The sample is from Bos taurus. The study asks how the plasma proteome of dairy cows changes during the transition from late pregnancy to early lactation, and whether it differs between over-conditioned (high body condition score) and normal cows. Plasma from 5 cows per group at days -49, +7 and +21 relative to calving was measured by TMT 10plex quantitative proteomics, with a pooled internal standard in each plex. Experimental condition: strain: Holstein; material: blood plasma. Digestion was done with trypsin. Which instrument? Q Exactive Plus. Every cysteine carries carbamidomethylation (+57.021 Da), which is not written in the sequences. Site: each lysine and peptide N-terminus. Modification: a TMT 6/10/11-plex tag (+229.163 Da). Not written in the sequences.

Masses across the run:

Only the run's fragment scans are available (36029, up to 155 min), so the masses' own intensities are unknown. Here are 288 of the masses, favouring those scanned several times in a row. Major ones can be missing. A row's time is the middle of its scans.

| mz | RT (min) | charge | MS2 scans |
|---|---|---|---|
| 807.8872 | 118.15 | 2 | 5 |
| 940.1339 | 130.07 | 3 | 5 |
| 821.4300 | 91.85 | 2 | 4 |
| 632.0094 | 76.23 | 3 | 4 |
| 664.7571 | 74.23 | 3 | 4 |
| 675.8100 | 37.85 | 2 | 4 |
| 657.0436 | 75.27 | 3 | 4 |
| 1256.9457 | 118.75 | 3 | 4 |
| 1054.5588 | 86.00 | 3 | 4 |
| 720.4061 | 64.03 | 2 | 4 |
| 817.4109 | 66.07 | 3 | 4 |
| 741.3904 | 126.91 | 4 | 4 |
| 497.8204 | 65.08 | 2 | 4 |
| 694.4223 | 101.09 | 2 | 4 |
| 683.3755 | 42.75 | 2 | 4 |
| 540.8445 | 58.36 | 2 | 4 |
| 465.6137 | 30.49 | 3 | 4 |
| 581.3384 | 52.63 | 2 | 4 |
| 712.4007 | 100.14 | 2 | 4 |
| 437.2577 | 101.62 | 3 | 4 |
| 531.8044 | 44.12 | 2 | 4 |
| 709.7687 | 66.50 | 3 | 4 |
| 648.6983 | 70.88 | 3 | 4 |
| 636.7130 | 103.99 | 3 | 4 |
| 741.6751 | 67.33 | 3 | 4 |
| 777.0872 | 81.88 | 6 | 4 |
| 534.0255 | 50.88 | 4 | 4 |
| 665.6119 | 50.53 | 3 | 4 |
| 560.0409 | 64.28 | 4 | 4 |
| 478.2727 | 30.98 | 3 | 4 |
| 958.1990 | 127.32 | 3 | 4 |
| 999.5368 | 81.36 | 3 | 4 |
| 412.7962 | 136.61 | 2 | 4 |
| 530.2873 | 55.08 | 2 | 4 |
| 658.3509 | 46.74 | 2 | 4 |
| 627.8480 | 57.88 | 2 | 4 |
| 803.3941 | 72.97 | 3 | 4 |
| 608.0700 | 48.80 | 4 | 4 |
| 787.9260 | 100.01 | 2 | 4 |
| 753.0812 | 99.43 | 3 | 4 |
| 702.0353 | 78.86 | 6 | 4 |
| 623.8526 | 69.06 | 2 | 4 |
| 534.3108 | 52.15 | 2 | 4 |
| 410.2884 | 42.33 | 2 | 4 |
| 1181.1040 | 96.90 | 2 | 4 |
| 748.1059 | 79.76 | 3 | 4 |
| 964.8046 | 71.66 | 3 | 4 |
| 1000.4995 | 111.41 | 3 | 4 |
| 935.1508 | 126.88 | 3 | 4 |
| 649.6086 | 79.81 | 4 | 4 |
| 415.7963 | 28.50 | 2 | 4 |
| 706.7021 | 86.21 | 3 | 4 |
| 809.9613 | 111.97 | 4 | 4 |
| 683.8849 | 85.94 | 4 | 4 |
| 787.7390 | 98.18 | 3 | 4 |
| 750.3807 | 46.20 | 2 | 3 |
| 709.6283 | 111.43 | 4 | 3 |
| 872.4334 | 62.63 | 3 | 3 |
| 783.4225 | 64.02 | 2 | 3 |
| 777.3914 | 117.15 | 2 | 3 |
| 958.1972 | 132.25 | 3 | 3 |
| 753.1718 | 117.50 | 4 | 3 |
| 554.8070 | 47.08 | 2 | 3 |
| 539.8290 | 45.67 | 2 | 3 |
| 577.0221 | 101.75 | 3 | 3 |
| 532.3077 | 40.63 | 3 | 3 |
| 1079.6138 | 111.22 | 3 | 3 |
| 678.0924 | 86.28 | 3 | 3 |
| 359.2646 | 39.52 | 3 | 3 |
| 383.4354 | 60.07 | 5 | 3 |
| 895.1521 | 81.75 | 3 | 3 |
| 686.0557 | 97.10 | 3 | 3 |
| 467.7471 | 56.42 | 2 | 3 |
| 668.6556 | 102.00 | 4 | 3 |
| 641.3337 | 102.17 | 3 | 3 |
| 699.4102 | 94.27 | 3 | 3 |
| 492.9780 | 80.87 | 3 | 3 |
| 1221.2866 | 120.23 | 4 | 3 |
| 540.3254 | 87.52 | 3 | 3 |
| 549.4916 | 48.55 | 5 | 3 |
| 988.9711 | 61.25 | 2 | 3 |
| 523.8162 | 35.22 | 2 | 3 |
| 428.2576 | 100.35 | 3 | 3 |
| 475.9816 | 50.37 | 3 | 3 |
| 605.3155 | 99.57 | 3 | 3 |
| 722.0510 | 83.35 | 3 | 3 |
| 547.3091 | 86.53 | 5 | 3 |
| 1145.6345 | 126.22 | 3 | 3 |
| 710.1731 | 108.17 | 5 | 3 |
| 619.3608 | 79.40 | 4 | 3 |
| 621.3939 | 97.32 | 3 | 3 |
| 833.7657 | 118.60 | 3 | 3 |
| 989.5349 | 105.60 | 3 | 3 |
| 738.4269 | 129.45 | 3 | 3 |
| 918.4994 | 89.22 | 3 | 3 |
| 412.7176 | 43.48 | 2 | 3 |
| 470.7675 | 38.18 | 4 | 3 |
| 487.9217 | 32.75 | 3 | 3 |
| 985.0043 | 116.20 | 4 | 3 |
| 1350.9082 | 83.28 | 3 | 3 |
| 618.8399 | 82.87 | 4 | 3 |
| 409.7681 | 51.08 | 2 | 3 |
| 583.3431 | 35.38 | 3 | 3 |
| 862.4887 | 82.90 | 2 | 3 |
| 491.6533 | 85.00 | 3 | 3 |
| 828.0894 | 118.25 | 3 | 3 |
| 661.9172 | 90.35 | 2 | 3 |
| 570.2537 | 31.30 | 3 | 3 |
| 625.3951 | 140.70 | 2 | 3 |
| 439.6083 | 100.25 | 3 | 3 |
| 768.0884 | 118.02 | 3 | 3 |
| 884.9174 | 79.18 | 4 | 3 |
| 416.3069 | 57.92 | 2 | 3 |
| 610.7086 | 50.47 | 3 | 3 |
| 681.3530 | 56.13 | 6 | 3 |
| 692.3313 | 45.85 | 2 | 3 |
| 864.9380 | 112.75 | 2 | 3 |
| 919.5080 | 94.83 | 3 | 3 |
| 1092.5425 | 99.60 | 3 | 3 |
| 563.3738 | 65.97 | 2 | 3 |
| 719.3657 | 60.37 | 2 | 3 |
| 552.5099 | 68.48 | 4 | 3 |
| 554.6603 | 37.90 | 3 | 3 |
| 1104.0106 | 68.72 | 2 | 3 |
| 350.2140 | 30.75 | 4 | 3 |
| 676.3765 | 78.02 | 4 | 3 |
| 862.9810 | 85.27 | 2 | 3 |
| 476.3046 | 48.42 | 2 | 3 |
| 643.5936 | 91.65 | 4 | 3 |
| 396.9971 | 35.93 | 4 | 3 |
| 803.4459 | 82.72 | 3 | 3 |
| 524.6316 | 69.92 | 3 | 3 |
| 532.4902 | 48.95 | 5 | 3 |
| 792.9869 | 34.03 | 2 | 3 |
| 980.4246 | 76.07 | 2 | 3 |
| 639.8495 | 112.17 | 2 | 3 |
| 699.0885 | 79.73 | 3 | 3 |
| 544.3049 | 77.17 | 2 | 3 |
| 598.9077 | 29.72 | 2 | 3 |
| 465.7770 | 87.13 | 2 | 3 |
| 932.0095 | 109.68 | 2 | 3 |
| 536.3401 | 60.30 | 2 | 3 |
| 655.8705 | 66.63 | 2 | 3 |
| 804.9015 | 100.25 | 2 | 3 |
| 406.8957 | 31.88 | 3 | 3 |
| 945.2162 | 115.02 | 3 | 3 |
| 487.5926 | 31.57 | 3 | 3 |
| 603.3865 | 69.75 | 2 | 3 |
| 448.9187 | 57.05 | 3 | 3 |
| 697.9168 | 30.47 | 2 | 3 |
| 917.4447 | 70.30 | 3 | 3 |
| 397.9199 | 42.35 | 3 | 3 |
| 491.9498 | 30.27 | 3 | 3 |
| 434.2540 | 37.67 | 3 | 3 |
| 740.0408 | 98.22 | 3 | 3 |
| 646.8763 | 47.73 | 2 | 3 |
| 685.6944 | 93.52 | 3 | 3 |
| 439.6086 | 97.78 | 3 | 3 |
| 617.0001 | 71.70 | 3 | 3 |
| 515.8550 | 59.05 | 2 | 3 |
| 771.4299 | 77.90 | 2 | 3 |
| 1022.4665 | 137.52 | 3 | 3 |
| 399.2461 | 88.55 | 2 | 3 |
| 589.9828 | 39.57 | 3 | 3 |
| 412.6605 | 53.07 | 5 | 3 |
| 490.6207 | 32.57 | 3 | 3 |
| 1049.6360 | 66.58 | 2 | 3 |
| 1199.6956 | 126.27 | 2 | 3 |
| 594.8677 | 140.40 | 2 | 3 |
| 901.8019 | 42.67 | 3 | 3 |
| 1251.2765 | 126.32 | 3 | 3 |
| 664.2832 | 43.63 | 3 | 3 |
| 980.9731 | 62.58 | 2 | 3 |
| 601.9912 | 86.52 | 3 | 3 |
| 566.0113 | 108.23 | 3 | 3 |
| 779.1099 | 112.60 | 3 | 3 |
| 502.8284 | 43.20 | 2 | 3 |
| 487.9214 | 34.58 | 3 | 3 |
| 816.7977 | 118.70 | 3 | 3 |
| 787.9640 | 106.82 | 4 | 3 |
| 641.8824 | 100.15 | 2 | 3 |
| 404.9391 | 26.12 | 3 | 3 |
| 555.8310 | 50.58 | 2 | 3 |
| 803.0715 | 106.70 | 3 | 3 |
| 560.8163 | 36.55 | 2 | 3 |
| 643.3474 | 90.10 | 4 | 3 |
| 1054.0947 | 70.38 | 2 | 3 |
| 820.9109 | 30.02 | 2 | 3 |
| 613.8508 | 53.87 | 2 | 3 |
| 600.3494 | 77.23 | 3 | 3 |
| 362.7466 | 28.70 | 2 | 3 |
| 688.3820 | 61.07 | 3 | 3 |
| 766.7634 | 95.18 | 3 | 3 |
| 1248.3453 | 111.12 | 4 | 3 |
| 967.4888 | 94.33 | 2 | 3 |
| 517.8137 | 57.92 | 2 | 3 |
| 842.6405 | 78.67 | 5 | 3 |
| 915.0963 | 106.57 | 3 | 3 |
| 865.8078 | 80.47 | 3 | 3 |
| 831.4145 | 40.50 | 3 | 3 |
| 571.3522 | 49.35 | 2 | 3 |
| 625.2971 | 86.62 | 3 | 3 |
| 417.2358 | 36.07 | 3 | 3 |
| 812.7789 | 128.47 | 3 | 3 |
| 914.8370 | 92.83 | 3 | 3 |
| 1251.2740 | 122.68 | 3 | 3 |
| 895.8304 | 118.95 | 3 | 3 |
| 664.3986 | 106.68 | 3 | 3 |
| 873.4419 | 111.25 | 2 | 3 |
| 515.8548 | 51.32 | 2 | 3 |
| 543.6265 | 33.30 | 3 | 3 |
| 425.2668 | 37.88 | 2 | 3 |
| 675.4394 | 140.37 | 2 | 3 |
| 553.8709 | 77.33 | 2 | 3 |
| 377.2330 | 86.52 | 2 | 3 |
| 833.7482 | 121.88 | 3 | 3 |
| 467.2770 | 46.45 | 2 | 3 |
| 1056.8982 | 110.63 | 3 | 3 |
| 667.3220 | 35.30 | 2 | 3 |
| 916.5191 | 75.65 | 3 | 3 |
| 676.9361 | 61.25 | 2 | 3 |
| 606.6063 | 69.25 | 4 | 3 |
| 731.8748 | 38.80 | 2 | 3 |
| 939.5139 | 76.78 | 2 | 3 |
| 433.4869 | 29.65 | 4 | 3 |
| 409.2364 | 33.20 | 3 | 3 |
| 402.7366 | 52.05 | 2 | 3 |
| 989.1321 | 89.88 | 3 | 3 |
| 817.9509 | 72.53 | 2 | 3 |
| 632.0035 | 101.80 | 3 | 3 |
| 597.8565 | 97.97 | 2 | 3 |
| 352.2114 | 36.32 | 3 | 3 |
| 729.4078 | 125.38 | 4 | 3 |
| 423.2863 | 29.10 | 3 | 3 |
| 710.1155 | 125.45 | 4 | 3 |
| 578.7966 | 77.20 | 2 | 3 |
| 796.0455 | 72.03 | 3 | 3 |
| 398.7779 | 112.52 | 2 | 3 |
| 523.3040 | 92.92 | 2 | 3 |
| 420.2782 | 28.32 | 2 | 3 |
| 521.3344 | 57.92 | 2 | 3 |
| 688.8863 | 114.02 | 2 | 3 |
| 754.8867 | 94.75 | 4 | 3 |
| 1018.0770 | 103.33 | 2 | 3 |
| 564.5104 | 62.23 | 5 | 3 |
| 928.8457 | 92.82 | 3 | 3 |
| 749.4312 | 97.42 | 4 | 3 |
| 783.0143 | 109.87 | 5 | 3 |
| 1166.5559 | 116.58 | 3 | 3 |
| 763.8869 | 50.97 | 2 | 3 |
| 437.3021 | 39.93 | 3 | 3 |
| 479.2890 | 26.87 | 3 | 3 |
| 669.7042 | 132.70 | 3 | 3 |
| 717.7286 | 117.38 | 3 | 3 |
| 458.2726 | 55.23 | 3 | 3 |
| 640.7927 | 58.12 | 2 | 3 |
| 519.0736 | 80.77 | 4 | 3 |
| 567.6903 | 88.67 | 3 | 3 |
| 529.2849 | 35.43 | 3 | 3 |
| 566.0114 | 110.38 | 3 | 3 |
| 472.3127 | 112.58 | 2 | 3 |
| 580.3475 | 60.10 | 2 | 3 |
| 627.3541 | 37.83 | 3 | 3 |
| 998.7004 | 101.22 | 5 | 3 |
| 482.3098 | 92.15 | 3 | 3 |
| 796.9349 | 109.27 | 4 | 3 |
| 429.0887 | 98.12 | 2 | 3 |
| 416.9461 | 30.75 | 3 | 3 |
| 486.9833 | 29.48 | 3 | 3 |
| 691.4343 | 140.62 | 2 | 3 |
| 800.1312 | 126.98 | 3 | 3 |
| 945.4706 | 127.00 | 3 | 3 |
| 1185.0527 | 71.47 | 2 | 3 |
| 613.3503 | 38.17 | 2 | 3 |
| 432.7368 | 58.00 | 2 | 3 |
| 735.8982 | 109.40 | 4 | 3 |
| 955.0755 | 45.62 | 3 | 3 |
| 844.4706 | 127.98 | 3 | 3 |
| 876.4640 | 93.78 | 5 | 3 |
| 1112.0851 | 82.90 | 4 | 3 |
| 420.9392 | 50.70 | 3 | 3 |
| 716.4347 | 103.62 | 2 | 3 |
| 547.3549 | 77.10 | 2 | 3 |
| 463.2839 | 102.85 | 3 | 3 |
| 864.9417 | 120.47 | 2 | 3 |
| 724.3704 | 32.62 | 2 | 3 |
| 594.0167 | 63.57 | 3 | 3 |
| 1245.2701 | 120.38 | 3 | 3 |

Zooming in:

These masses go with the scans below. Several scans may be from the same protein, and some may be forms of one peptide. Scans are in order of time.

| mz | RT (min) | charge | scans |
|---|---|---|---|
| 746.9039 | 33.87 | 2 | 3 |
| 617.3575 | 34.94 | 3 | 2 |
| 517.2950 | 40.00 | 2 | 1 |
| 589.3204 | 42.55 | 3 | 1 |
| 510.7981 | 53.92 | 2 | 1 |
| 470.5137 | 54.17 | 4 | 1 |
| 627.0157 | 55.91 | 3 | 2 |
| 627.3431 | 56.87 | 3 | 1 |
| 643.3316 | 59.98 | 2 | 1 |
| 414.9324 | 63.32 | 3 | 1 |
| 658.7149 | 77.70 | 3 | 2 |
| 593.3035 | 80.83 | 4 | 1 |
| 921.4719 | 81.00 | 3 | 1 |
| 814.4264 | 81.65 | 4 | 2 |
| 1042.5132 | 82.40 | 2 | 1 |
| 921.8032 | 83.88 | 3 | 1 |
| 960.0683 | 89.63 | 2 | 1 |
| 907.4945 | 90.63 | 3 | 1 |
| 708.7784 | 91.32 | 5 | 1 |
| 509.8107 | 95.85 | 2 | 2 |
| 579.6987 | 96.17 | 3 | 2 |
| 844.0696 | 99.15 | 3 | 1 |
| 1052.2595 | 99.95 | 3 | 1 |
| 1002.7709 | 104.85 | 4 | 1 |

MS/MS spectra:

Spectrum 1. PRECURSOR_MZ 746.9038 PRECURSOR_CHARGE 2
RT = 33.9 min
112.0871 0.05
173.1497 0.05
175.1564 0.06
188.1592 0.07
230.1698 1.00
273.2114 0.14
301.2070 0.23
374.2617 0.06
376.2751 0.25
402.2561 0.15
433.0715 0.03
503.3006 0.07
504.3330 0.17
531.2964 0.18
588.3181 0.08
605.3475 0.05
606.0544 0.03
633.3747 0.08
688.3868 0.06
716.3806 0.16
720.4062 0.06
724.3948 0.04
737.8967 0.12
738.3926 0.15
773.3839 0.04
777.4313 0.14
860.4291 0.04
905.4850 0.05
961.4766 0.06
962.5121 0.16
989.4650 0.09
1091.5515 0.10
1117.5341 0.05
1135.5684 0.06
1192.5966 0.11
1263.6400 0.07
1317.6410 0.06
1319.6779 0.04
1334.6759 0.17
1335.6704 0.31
Putative peptide: ATEGQGSEQK, 99%
Source protein: Antithrombin-III (SERPINC1, P41361)
What each peak is: whole tag = 230.1698, a1 = 273.2114, b1 = 301.2070, a2 = 374.2617, y1 = 376.2751, b2 = 402.2561, a3 = 503.3006, y2 = 504.3330, b3 = 531.2964, b4 = 588.3181, y3 = 633.3747, b5 = 716.3806, y4 = 720.4062, prec-H2O(2+) = 737.8967, prec-NH3(2+) = 738.3926, y5 = 777.4313, b7 = 860.4291, y6 = 905.4850, a8 = 961.4766, y7 = 962.5121, b8 = 989.4650, y8 = 1091.5515, b9 = 1117.5341, y9 = 1192.5966

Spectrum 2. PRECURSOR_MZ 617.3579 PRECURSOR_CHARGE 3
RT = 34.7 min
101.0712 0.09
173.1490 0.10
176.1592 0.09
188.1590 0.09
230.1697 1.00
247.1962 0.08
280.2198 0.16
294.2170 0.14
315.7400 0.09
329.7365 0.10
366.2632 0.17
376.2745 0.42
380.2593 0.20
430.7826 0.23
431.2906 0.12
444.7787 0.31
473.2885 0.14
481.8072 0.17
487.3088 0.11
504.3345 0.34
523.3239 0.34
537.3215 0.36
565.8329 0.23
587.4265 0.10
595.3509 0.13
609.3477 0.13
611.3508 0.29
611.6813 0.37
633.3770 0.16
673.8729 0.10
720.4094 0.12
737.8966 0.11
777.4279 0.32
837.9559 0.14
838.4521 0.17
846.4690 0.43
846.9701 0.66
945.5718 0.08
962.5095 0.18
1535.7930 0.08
Relative to scan 1, the neutral mass is about 357.26 Da heavier. The peaks in common include that scan's y1, y2, y3, y4, y5 and y7. Moved by the same mass: scan 1's b4 to 945.5718 (b5 here).
Putative peptide: KATEGQGSEQK, 99%
Source protein: Antithrombin-III (SERPINC1, P41361)
What each peak is: imm Q = 101.0712, whole tag = 230.1697, b1(2+) = 294.2170, b2(2+) = 329.7365, y1 = 376.2745, b3(2+) = 380.2593, b4(2+) = 444.7787, b5(2+) = 473.2885, y2-NH3 = 487.3088, y2 = 504.3345, b6(2+) = 537.3215, b7(2+) = 565.8329, b1 = 587.4265, b8(2+) = 609.3477, prec-H2O(3+) = 611.3508, prec-NH3(3+) = 611.6813, y3 = 633.3770, b9(2+) = 673.8729, y4 = 720.4094, b10(2+) = 737.8966, y5 = 777.4279, b5 = 945.5718, y7 = 962.5095

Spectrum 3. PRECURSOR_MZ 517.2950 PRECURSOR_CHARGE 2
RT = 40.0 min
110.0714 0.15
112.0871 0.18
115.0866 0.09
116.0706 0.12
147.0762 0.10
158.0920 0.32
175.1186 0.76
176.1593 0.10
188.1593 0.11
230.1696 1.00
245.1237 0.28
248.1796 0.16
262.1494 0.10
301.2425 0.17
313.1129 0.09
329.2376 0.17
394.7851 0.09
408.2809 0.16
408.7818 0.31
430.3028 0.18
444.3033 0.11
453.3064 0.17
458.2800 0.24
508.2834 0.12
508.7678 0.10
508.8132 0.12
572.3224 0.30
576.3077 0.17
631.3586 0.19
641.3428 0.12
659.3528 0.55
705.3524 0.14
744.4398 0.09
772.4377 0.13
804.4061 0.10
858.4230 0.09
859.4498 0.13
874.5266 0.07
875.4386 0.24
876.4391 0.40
Putative peptide: VENSISR, 99%
Source protein: Complement C4 (C4, P01030)
What each peak is: imm R-NH3 = 112.0871, y1-NH3 = 158.0920, y1 = 175.1186, whole tag = 230.1696, y2-NH3 = 245.1237, y2 = 262.1494, a1 = 301.2425, b1 = 329.2376, b2 = 458.2800, prec-H2O(2+) = 508.2834, b3 = 572.3224, y5 = 576.3077, a4 = 631.3586, b4-H2O = 641.3428, b4 = 659.3528, y6 = 705.3524, a5 = 744.4398, b5 = 772.4377

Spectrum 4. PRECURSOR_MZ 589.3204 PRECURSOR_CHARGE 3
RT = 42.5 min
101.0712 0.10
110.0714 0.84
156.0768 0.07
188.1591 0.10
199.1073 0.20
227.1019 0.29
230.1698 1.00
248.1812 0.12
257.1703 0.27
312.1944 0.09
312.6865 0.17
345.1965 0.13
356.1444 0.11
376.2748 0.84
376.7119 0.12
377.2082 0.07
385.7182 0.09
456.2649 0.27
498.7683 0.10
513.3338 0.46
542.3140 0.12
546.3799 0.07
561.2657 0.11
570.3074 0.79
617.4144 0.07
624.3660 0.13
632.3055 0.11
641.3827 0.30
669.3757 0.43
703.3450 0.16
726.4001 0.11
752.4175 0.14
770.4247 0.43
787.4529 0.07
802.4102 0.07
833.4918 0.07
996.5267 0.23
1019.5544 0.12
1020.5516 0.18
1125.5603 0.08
Putative peptide: PENVTPEEQHK, 99%
Source protein: Serpin A3-6 (SERPINA3-6, A2I7N2) (or a close relative)
What each peak is: imm Q = 101.0712, imm H = 110.0714, int. TP = 199.1073, int. PE = 227.1019, whole tag = 230.1698, y2(2+) = 257.1703, y3-NH3(2+) = 312.6865, int. PEE = 356.1444, y1 = 376.2748, y4-H2O(2+) = 376.7119, y4-NH3(2+) = 377.2082, y4(2+) = 385.7182, b2 = 456.2649, y6(2+) = 498.7683, y2 = 513.3338, a3 = 542.3140, b3 = 570.3074, y3-NH3 = 624.3660, a4 = 641.3827, b4 = 669.3757, b5-H2O = 752.4175, b5 = 770.4247, b7 = 996.5267, b8 = 1125.5603

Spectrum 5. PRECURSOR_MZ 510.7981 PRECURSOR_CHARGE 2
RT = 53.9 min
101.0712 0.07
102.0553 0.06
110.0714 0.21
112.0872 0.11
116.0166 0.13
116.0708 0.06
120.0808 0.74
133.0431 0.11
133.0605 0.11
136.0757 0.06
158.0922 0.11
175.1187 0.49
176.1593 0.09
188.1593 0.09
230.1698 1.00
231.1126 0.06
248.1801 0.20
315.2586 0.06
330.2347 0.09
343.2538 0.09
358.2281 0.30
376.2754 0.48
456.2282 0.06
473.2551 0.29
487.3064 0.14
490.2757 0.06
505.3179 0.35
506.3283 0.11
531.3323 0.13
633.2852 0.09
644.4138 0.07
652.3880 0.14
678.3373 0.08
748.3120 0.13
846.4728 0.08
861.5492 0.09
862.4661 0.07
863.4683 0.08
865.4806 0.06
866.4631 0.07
Putative peptide: LTSLSDR, 90%
Source protein: Complement C4 (C4, P01030)
What each peak is: imm R-NH3 = 112.0872, y1-NH3 = 158.0922, y1 = 175.1187, whole tag = 230.1698, a1 = 315.2586, b1 = 343.2538, b3 = 531.3323, b4 = 644.4138, y6 = 678.3373, b6 = 846.4728

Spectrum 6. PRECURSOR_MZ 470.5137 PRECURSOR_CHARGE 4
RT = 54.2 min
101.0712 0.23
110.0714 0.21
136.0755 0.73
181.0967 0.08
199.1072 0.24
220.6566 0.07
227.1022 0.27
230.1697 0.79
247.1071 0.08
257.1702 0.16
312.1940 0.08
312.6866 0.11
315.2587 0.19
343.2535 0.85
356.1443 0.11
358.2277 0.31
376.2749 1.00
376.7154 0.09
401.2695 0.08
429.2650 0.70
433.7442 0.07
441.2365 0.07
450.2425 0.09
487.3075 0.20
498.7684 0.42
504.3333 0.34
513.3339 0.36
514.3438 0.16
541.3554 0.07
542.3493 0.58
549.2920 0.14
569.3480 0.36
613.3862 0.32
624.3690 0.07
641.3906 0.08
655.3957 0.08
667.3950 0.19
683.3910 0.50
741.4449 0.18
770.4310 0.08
Relative to scan 4, this peptide measures about 113.09 Da heavier. Shared peaks include that scan's y1, y2, y2(2+) and y6(2+). Shifted by that mass: scan 4's b2 to 569.3480 (b3 here), b3 to 683.3910 (b4 here).
Putative peptide: LPENVTPEEQHK, 99%
Source protein: Serpin A3-6 (SERPINA3-6, A2I7N2) (or a close relative)
What each peak is: imm Q = 101.0712, imm H = 110.0714, int. TP-H2O = 181.0967, int. TP = 199.1072, int. PE = 227.1022, whole tag = 230.1697, y2(2+) = 257.1702, y3-NH3(2+) = 312.6866, a1 = 315.2587, b1 = 343.2535, int. PEE = 356.1443, y1 = 376.2749, y4-H2O(2+) = 376.7154, y5-H2O(2+) = 441.2365, y5(2+) = 450.2425, y6(2+) = 498.7684, y2 = 513.3339, a3 = 541.3554, y7(2+) = 549.2920, b3 = 569.3480, y3-NH3 = 624.3690, y3 = 641.3906, a4 = 655.3957, b4 = 683.3910, y4 = 770.4310

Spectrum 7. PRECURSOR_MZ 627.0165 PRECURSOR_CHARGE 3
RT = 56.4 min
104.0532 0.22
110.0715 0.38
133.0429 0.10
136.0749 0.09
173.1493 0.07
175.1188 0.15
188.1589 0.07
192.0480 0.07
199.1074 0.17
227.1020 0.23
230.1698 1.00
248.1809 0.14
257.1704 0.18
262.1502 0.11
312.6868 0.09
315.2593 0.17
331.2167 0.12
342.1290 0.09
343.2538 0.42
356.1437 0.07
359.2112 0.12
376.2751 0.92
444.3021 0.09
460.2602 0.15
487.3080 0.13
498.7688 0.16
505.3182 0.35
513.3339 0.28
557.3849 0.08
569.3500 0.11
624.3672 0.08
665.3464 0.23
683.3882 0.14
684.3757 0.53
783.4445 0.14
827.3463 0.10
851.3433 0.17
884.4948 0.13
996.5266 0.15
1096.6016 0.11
The same neutral mass as scan 6, at another charge, but 2 min later. The peaks in common include that scan's b1, b3, b4, y1, y2, y2(2+) and y6(2+).
Putative peptide: LPENVTPEEQHK, 99%
Source protein: Serpin A3-6 (SERPINA3-6, A2I7N2) (or a close relative)
What each peak is: imm H = 110.0715, whole tag = 230.1698, y2(2+) = 257.1704, y3-NH3(2+) = 312.6868, a1 = 315.2593, b1 = 343.2538, int. PEE = 356.1437, y1 = 376.2751, y6(2+) = 498.7688, y2 = 513.3339, b3 = 569.3500, y3-NH3 = 624.3672, b4 = 683.3882, y6 = 996.5266

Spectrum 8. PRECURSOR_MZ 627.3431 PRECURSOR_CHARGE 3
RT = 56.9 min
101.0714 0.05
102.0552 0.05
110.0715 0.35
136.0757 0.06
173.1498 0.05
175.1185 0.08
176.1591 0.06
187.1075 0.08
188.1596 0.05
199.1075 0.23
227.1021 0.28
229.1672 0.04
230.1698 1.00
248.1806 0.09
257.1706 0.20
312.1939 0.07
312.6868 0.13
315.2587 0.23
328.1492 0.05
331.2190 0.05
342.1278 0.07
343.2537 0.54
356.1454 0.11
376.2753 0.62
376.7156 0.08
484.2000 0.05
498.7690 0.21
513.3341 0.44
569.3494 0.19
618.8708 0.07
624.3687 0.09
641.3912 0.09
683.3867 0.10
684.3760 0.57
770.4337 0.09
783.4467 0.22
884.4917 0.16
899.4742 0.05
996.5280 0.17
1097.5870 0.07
Against scan 7, the neutral mass is about 0.98 Da heavier. Recurring here: scan 7's b1, b3, y1, y2, y2(2+), y6 and y6(2+). Shifted by that mass: that scan's b4 to 684.3760.
Putative peptide: LPEN[Deamidated]VTPEEQHK, 99%
Source protein: Serpin A3-6 (SERPINA3-6, A2I7N2) (or a close relative)
What each peak is: imm Q = 101.0714, imm E = 102.0552, imm H = 110.0715, int. TP = 199.1075, int. PE = 227.1021, whole tag = 230.1698, y2(2+) = 257.1706, y3-NH3(2+) = 312.6868, a1 = 315.2587, int. TPE = 328.1492, int. PEN[Deamidated] = 342.1278, b1 = 343.2537, int. PEE = 356.1454, y1 = 376.2753, y4-H2O(2+) = 376.7156, int. PEEQ = 484.2000, y6(2+) = 498.7690, y2 = 513.3341, b3 = 569.3494, y3-NH3 = 624.3687, y3 = 641.3912, b4 = 684.3760, y4 = 770.4337, b5 = 783.4467, b6 = 884.4917, y5 = 899.4742, y6 = 996.5280, y7 = 1097.5870

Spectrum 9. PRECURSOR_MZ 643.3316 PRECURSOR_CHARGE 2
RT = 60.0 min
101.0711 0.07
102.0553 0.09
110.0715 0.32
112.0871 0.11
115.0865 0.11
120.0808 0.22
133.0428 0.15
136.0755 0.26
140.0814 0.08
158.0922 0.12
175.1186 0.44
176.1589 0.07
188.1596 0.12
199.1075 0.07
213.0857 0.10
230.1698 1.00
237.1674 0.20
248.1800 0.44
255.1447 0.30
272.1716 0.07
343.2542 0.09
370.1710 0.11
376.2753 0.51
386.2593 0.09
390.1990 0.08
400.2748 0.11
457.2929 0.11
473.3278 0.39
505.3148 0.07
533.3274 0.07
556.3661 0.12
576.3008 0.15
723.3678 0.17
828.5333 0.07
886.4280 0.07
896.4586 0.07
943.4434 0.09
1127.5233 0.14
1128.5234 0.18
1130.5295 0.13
Putative peptide: CSVFYGAPR, 99%
Source protein: Complement C4 (C4, P01030)
What each peak is: imm R-NH3 = 112.0871, imm F = 120.0808, imm C(cam) = 133.0428, imm Y = 136.0755, y1-NH3 = 158.0922, y1 = 175.1186, whole tag = 230.1698, y2-NH3 = 255.1447, y2 = 272.1716, b1 = 390.1990, b3 = 576.3008, b4 = 723.3678, b5 = 886.4280, y8 = 896.4586, b6 = 943.4434

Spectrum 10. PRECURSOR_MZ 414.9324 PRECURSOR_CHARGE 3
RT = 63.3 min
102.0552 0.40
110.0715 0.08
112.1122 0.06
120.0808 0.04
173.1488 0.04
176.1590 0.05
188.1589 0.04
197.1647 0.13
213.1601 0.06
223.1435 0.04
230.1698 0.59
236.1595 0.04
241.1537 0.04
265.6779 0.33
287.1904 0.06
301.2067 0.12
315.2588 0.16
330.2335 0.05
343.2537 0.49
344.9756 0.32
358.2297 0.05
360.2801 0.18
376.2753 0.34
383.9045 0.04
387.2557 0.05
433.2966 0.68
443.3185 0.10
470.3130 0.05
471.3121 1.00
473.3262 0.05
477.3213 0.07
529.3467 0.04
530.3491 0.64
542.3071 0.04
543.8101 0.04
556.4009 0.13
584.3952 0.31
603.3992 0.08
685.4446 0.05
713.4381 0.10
Putative peptide: LQLEPGK, 99%
Source protein: Complement C4 (C4, P01030)
What each peak is: imm E = 102.0552, whole tag = 230.1698, y3(2+) = 265.6779, a1 = 315.2588, b1 = 343.2537, y1 = 376.2753, y2 = 433.2966, a2 = 443.3185, b2 = 471.3121, y3 = 530.3491, a3 = 556.4009, b3 = 584.3952, a4 = 685.4446, b4 = 713.4381

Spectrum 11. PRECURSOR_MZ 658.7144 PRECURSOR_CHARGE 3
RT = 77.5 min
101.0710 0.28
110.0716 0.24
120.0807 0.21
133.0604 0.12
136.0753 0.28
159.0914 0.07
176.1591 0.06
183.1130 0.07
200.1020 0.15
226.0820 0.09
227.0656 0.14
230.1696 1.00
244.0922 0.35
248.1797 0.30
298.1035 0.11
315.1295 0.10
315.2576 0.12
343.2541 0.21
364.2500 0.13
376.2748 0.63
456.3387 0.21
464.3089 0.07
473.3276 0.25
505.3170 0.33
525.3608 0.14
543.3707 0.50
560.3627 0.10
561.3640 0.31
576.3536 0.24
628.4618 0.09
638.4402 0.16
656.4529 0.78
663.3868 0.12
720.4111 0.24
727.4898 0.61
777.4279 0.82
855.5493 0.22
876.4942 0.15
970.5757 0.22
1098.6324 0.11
Putative peptide: ILSLAQDQVGGSAEK, 99%
Source protein: Complement C4 (C4, P01030)
What each peak is: imm Q = 101.0710, int. AQ = 200.1020, whole tag = 230.1696, int. QD = 244.0922, int. AQD = 315.1295, a1 = 315.2576, b1 = 343.2541, y1 = 376.2748, b2 = 456.3387, y2 = 505.3170, b3-H2O = 525.3608, b3 = 543.3707, y3 = 576.3536, a4 = 628.4618, b4-H2O = 638.4402, b4 = 656.4529, y4 = 663.3868, y5 = 720.4111, b5 = 727.4898, y6 = 777.4279, b6 = 855.5493, y7 = 876.4942, b7 = 970.5757, b8 = 1098.6324

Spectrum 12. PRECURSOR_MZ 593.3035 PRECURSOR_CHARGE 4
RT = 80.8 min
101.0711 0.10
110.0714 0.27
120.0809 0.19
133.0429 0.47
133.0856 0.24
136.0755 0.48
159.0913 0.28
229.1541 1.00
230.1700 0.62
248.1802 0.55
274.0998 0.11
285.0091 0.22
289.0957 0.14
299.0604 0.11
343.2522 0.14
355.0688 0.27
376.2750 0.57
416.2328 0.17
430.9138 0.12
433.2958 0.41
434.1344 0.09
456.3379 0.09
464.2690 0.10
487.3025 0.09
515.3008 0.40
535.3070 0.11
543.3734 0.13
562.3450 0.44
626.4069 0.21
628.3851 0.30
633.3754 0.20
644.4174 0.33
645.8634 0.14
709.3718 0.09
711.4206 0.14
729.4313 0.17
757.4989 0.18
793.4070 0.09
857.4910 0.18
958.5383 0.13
Putative peptide: LLSTLCSADVCQCAEGK, 99%
Source protein: Complement C4 (C4, P01030)
What each peak is: imm Q = 101.0711, imm C(cam) = 133.0429, whole tag = 230.1700, b1 = 343.2522, y1 = 376.2750, y2 = 433.2958, int. CSAD = 434.1344, b2 = 456.3379, b3 = 543.3734, b4-H2O = 626.4069, y4 = 633.3754, b4 = 644.4174, b5 = 757.4989, y5 = 793.4070

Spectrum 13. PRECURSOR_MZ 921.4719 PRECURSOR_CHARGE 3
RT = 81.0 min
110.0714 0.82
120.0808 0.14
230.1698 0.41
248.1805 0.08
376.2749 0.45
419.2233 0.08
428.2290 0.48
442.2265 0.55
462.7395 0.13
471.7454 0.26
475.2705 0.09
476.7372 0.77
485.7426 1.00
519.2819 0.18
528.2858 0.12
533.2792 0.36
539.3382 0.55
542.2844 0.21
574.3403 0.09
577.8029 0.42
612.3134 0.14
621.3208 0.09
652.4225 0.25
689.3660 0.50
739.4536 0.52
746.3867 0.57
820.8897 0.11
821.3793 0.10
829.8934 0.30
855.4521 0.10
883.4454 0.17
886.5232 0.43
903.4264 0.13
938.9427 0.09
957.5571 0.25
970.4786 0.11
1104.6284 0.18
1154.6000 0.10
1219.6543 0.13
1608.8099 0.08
Putative peptide: GTSVDGHSLASSNTDFAFSLYK, 99%
Source protein: Serpin A3-8 (SERPINA3-8, A6QPQ2)
What each peak is: imm H = 110.0714, imm F = 120.0808, whole tag = 230.1698, y1 = 376.2749, b7(2+) = 442.2265, b3 = 475.2705, b8-H2O(2+) = 476.7372, b8(2+) = 485.7426, b9-H2O(2+) = 533.2792, y2 = 539.3382, b9(2+) = 542.2844, b4 = 574.3403, b10(2+) = 577.8029, b11-H2O(2+) = 612.3134, b11(2+) = 621.3208, y3 = 652.4225, b5 = 689.3660, y4 = 739.4536, b6 = 746.3867, b15-H2O(2+) = 820.8897, b15-NH3(2+) = 821.3793, b15(2+) = 829.8934, a7 = 855.4521, b7 = 883.4454, y5 = 886.5232, b16(2+) = 903.4264, b17(2+) = 938.9427, y6 = 957.5571, b8 = 970.4786, y7 = 1104.6284, b10 = 1154.6000, y8 = 1219.6543, y12 = 1608.8099

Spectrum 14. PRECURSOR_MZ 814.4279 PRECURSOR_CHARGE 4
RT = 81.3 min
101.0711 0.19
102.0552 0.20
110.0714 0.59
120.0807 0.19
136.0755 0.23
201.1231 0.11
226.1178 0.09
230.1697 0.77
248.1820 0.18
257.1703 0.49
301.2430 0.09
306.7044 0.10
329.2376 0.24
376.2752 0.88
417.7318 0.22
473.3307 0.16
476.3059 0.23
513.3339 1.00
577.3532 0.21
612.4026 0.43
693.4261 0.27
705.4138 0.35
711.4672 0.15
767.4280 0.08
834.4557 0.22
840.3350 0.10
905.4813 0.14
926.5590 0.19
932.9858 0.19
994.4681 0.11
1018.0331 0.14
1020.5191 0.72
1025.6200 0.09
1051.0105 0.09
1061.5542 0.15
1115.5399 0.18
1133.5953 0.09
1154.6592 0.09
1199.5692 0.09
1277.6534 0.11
Putative peptide: VFTQEADLSGITDDHELEVSQVVHK, 99%
Source protein: Serpin A3-8 (SERPINA3-8, A6QPQ2)
What each peak is: imm Q = 101.0711, imm E = 102.0552, imm H = 110.0714, imm F = 120.0807, int. LS = 201.1231, whole tag = 230.1697, y2(2+) = 257.1703, a1 = 301.2430, y3(2+) = 306.7044, b1 = 329.2376, y1 = 376.2752, b2 = 476.3059, y2 = 513.3339, b3 = 577.3532, y3 = 612.4026, b4 = 705.4138, y4 = 711.4672, y11(2+) = 767.4280, b5 = 834.4557, b6 = 905.4813, y6 = 926.5590, y14(2+) = 932.9858, b16(2+) = 994.4681, y16(2+) = 1018.0331, b7 = 1020.5191, y7 = 1025.6200, b17(2+) = 1051.0105, y17(2+) = 1061.5542, b18(2+) = 1115.5399, b8 = 1133.5953, y8 = 1154.6592, b20-H2O(2+) = 1199.5692, b10 = 1277.6534

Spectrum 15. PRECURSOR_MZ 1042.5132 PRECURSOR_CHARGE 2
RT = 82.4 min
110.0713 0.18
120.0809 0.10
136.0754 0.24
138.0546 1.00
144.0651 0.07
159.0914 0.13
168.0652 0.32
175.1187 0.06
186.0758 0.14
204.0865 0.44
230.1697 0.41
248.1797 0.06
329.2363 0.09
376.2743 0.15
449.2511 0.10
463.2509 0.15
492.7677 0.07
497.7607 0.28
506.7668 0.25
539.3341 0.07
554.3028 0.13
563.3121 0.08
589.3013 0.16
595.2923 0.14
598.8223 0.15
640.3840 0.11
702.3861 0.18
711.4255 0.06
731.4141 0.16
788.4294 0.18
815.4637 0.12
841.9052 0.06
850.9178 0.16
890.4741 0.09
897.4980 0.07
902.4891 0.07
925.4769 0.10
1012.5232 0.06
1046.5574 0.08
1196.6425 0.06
Putative peptide: VTSVDGHSLASSNTDFAF, 90%
Source protein: Serpin A3-6 (SERPINA3-6, A2I7N2)
What each peak is: imm H = 110.0713, imm F = 120.0809, whole tag = 230.1697, b1 = 329.2363, b9-H2O(2+) = 554.3028, b9(2+) = 563.3121, b10(2+) = 598.8223, b5 = 731.4141, b6 = 788.4294, b15-H2O(2+) = 841.9052, b15(2+) = 850.9178, a7 = 897.4980, b7 = 925.4769, b8 = 1012.5232, b10 = 1196.6425

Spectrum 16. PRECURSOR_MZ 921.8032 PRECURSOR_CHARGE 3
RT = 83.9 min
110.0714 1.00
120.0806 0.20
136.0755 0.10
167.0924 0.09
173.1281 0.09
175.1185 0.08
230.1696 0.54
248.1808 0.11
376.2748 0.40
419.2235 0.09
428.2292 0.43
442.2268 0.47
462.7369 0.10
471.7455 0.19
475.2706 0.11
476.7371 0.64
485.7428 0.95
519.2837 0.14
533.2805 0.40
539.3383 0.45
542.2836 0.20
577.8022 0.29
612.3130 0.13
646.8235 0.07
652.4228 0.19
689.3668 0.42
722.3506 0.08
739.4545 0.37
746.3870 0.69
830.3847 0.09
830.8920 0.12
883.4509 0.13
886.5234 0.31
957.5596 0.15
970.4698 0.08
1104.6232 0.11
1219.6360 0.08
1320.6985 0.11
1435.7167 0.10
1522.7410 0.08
Against scan 13, the neutral mass is about 0.99 Da heavier. The peaks in common include scan 13's b10(2+), y1, y2, y3, y4, y5, y6 and y7. Moved by the same mass, divided by the ion's charge: that scan's b15(2+) to 830.3847.
Putative peptide: GTSVDGHSLASSN[Deamidated]TDFAFSLYK, 95%
Source protein: Serpin A3-8 (SERPINA3-8, A6QPQ2)
What each peak is: imm H = 110.0714, imm F = 120.0806, imm Y = 136.0755, whole tag = 230.1696, y1 = 376.2748, b7(2+) = 442.2268, b3 = 475.2706, b8-H2O(2+) = 476.7371, b8(2+) = 485.7428, b9-H2O(2+) = 533.2805, y2 = 539.3383, b9(2+) = 542.2836, b10(2+) = 577.8022, b11-H2O(2+) = 612.3130, y3 = 652.4228, b5 = 689.3668, b13(2+) = 722.3506, y4 = 739.4545, b6 = 746.3870, b15(2+) = 830.3847, b15(2+) M+1 = 830.8920, b7 = 883.4509, y5 = 886.5234, y6 = 957.5596, b8 = 970.4698, y7 = 1104.6232, y9 = 1320.6985, y10 = 1435.7167

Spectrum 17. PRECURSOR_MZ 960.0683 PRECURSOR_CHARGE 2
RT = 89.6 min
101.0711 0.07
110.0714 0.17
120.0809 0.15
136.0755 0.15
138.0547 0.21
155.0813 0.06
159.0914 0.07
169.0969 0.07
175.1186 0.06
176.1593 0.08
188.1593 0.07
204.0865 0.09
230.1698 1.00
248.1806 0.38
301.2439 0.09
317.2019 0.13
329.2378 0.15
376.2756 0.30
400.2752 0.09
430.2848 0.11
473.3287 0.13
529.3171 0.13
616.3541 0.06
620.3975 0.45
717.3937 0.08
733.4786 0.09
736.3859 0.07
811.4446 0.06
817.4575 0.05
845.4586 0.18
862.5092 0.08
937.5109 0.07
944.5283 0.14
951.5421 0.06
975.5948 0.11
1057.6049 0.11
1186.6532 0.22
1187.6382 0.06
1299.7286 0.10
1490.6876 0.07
Putative peptide: VAESTQVLELPFK, 99%
Source protein: Antithrombin-III (SERPINC1, P41361)
What each peak is: imm Q = 101.0711, imm F = 120.0809, whole tag = 230.1698, a1 = 301.2439, b1 = 329.2378, y1 = 376.2756, b2 = 400.2752, b3 = 529.3171, b4 = 616.3541, y3 = 620.3975, b5 = 717.3937, y4 = 733.4786, a6 = 817.4575, b6 = 845.4586, y5 = 862.5092, b7 = 944.5283, prec-NH3(2+) = 951.5421, y6 = 975.5948, b8 = 1057.6049, b9 = 1186.6532, b10 = 1299.7286

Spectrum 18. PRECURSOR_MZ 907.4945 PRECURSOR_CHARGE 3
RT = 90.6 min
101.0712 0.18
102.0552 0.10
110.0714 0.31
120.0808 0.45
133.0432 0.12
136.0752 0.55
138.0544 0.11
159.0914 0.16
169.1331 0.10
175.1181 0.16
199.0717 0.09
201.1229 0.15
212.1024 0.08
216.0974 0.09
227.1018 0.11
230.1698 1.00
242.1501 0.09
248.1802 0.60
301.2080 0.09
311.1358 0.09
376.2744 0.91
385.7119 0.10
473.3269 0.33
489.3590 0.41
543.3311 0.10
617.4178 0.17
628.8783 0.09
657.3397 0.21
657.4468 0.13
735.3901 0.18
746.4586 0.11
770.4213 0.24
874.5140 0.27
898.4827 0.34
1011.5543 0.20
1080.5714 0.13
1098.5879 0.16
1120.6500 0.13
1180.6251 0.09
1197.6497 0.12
Putative peptide: PSNELQLSVGNTMFVQEQLK, 99%
Source protein: Serpin A3-8 (SERPINA3-8, A6QPQ2)
What each peak is: imm Q = 101.0712, imm E = 102.0552, imm F = 120.0808, int. LS = 201.1229, int. NT = 216.0974, whole tag = 230.1698, int. LQ = 242.1501, y1 = 376.2744, y2 = 489.3590, y3 = 617.4178, b4 = 657.3397, y4 = 746.4586, b5 = 770.4213, y5 = 874.5140, b6 = 898.4827, b7 = 1011.5543, b8-H2O = 1080.5714, b8 = 1098.5879, y7 = 1120.6500, b9-NH3 = 1180.6251, b9 = 1197.6497

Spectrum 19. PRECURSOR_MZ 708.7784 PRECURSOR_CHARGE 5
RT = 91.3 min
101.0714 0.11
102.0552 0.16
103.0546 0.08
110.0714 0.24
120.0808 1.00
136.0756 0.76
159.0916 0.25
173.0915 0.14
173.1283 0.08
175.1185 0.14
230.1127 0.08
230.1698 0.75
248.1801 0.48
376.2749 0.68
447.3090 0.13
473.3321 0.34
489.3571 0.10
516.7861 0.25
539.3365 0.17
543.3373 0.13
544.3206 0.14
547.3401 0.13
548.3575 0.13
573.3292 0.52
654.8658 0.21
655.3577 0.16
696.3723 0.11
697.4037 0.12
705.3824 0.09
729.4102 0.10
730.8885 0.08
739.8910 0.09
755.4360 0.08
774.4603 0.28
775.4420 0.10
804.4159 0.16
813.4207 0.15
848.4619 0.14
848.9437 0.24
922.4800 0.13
Putative peptide: FREDALALYTSEAFSTNFKDPETAK as its M+1 isotope, 95%
Source protein: Serpin A3-8 (SERPINA3-8, A6QPQ2)
What each peak is: imm E = 102.0552, imm F = 120.0808, imm Y = 136.0756, int. TA = 173.0915, whole tag = 230.1698, y1 = 376.2749, y2 = 447.3090, b7(2+) = 516.7861, y3 = 548.3575, b8(2+) = 573.3292, b9(2+) = 654.8658, b10-H2O(2+) = 696.3723, y8(2+) = 697.4037, b10(2+) = 705.3824, b11-H2O(2+) = 739.8910, y5 = 774.4603, b12-H2O(2+) = 804.4159, b12(2+) = 813.4207, b5 = 848.4619, b13(2+) = 848.9437, b14(2+) = 922.4800

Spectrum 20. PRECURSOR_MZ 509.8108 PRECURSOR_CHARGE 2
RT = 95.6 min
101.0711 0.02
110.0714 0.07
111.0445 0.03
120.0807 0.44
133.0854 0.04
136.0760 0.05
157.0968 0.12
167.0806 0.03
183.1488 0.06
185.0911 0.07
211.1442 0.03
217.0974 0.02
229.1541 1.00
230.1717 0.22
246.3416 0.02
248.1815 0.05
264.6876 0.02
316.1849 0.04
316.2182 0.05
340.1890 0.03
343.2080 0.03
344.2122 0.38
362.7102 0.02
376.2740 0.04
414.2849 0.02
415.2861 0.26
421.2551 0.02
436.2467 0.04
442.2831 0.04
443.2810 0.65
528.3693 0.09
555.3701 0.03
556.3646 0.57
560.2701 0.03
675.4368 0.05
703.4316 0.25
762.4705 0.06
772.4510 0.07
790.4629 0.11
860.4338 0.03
Putative peptide: NVIFSPL, 95%
Source protein: Serpin A3-6 (SERPINA3-6, A2I7N2) (or a close relative)
What each peak is: imm F = 120.0807, int. SP-CO = 157.0968, int. SP-H2O = 167.0806, int. SP = 185.0911, y2-H2O = 211.1442, y2 = 229.1541, whole tag = 230.1717, y3 = 316.1849, a1 = 316.2182, b1 = 344.2122, a2 = 415.2861, b2 = 443.2810, a3 = 528.3693, b3 = 556.3646, a4 = 675.4368, b4 = 703.4316, a5 = 762.4705, b5-H2O = 772.4510, b5 = 790.4629

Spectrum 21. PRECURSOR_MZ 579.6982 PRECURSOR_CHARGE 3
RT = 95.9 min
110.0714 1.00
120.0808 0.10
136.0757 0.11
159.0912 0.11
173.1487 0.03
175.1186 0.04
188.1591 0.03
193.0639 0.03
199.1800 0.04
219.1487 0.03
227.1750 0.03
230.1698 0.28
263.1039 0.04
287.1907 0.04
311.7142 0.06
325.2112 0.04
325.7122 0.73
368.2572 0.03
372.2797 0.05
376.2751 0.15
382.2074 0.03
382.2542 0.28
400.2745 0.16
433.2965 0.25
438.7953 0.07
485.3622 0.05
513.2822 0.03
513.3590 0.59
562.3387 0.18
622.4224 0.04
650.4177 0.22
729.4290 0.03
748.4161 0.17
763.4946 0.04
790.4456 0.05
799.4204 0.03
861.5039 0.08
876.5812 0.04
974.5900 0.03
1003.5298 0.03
Putative peptide: GLLHLLLWEGK, 99%
Source protein: Complement C4 (C4, P01030)
What each peak is: imm H = 110.0714, imm W = 159.0912, int. LL-CO = 199.1800, int. LL = 227.1750, whole tag = 230.1698, b1 = 287.1907, b4(2+) = 325.7122, a2 = 372.2797, y1 = 376.2751, b5(2+) = 382.2542, b2 = 400.2745, y2 = 433.2965, b6(2+) = 438.7953, a3 = 485.3622, b3 = 513.3590, y3 = 562.3387, a4 = 622.4224, b4 = 650.4177, y4 = 748.4161, b5 = 763.4946, y5 = 861.5039, b6 = 876.5812, y6 = 974.5900

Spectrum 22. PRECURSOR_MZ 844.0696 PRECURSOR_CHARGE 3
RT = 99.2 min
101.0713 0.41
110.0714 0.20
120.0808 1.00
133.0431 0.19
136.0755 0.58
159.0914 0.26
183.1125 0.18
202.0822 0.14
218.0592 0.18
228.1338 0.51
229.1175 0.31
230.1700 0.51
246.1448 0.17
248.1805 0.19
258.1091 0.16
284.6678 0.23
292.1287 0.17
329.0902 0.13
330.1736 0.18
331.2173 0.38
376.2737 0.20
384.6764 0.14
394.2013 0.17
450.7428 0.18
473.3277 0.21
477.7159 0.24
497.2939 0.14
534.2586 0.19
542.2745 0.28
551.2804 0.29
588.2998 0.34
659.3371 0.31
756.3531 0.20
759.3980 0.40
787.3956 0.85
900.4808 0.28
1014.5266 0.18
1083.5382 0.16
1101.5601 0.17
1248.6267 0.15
Putative peptide: TPCAQLNSFLQEYGTQGCQV, 90%
Source protein: Complement C4 (C4, P01030)
What each peak is: imm Q = 101.0713, imm F = 120.0808, imm C(cam) = 133.0431, imm Y = 136.0755, int. NS = 202.0822, int. GC = 218.0592, y2-H2O = 228.1338, y2-NH3 = 229.1175, whole tag = 230.1700, y2 = 246.1448, int. QE = 258.1091, b1 = 331.2173, int. LQEY = 534.2586, b3 = 588.2998, b4 = 659.3371, a5 = 759.3980, b5 = 787.3956, b6 = 900.4808, b7 = 1014.5266, b8-H2O = 1083.5382, b8 = 1101.5601, b9 = 1248.6267

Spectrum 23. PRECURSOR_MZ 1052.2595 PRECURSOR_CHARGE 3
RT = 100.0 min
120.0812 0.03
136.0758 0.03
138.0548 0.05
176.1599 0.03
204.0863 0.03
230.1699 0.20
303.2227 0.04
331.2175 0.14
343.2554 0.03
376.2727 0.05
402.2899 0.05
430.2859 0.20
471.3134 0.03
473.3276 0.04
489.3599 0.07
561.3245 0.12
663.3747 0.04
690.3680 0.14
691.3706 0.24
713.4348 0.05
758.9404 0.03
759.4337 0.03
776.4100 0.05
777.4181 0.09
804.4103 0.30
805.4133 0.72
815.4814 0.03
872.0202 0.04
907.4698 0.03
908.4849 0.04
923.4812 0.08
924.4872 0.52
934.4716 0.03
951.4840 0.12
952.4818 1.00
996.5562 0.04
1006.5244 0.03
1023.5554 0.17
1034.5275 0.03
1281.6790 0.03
Compared with scan 10, this peptide measures about 1911.98 Da heavier. The peaks in common include scan 10's b1, b2, b4 and y1.
Putative peptide: LQLEPGKEYLIMGLDGATYDLK, 90%
Source protein: Complement C4 (C4, P01030)
What each peak is: imm Y = 136.0758, whole tag = 230.1699, b1 = 343.2554, y1 = 376.2727, b2 = 471.3134, y2 = 489.3599, b4 = 713.4348, b9(2+) = 758.9404, b10(2+) = 815.4814, b11(2+) = 872.0202, y7 = 996.5562, y10 = 1281.6790

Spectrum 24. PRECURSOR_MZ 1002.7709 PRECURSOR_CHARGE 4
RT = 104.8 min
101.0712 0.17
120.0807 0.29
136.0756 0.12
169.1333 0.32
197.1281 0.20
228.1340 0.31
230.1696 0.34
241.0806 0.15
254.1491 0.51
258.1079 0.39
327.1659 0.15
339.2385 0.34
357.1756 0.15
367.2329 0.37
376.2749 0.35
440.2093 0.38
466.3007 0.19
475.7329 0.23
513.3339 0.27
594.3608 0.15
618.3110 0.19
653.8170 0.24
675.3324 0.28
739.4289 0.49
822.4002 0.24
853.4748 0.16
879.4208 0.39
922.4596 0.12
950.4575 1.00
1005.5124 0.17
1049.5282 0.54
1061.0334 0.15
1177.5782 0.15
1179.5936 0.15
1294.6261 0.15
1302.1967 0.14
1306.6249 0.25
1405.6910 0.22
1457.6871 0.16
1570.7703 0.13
Putative peptide: ECVGFGAVQEVPVGLVQPASAILYDYYNPEHK, 99%
Source protein: Complement C4 (C4, P01030)
What each peak is: imm Q = 101.0712, imm F = 120.0807, imm Y = 136.0756, int. VP-CO = 169.1333, int. VP = 197.1281, int. VQ = 228.1340, whole tag = 230.1696, int. PVG = 254.1491, int. QE = 258.1079, int. PASA = 327.1659, int. VQE = 357.1756, int. PVGL = 367.2329, y1 = 376.2749, int. PVGLV = 466.3007, y2 = 513.3339, int. PVGLVQ = 594.3608, b3 = 618.3110, b4 = 675.3324, y4 = 739.4289, b5 = 822.4002, y5 = 853.4748, b6 = 879.4208, a7 = 922.4596, b7 = 950.4575, y15(2+) = 1005.5124, b8 = 1049.5282, y16-NH3(2+) = 1061.0334, b9 = 1177.5782, y7 = 1179.5936, y8 = 1294.6261, y21(2+) = 1302.1967, b10 = 1306.6249, b11 = 1405.6910, y9 = 1457.6871, y10 = 1570.7703

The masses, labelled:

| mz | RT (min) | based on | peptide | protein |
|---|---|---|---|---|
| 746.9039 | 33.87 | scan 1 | ATEGQGSEQK | SERPINC1 |
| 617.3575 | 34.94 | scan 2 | KATEGQGSEQK | SERPINC1 |
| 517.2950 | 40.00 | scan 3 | VENSISR | C4 |
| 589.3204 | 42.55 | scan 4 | PENVTPEEQHK | SERPINA3-6 (or a close relative) |
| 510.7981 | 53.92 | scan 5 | LTSLSDR | C4 |
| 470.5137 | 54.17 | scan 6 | LPENVTPEEQHK | SERPINA3-6 (or a close relative) |
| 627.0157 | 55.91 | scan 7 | LPENVTPEEQHK | SERPINA3-6 (or a close relative) |
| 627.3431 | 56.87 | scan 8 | LPEN[Deamidated]VTPEEQHK | SERPINA3-6 (or a close relative) |
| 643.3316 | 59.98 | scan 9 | CSVFYGAPR | C4 |
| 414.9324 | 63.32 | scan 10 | LQLEPGK | C4 |
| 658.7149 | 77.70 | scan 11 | ILSLAQDQVGGSAEK | C4 |
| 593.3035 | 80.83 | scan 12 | LLSTLCSADVCQCAEGK | C4 |
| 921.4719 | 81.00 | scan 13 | GTSVDGHSLASSNTDFAFSLYK | SERPINA3-8 |
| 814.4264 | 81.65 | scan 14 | VFTQEADLSGITDDHELEVSQVVHK | SERPINA3-8 |
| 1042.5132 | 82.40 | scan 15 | VTSVDGHSLASSNTDFAF | SERPINA3-6 |
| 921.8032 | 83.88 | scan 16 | GTSVDGHSLASSN[Deamidated]TDFAFSLYK | SERPINA3-8 |
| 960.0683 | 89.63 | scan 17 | VAESTQVLELPFK | SERPINC1 |
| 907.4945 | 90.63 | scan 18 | PSNELQLSVGNTMFVQEQLK | SERPINA3-8 |
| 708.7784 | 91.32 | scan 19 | FREDALALYTSEAFSTNFKDPETAK as its M+1 isotope | SERPINA3-8 |
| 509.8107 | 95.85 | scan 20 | NVIFSPL | SERPINA3-6 (or a close relative) |
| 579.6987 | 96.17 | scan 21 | GLLHLLLWEGK | C4 |
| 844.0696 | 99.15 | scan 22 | TPCAQLNSFLQEYGTQGCQV | C4 |
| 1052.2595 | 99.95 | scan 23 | LQLEPGKEYLIMGLDGATYDLK | C4 |
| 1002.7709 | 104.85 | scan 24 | ECVGFGAVQEVPVGLVQPASAILYDYYNPEHK | C4 |

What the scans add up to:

- Scans 1, 2 and 17: 3 peptides of Antithrombin-III (SERPINC1, P41361). These scans cover residues 62-72 and 296-308 of its 465 residues.
- Scans 3, 5, 9, 10, 11, 12, 21, 22, 23 and 24: 10 peptides of Complement C4 (C4, P01030). These scans cover residues 1083-1097, 1165-1171, 1265-1275, 1501-1507, 1531-1571, 1575-1591, 1672-1693 and 1722-1741 of its 1741 residues.
- Scans 4, 6, 7, 8, 15 and 20: 4 peptides of Serpin A3-6 (SERPINA3-6, A2I7N2). These scans cover residues 26-55 and 69-75 of its 414 residues. 3 of the peptides could also come from a close relative.
- Scans 13, 14, 16, 18 and 19: 4 peptides of Serpin A3-8 (SERPINA3-8, A6QPQ2). These scans cover residues 38-59, 126-145, 150-174 and 333-357 of its 418 residues.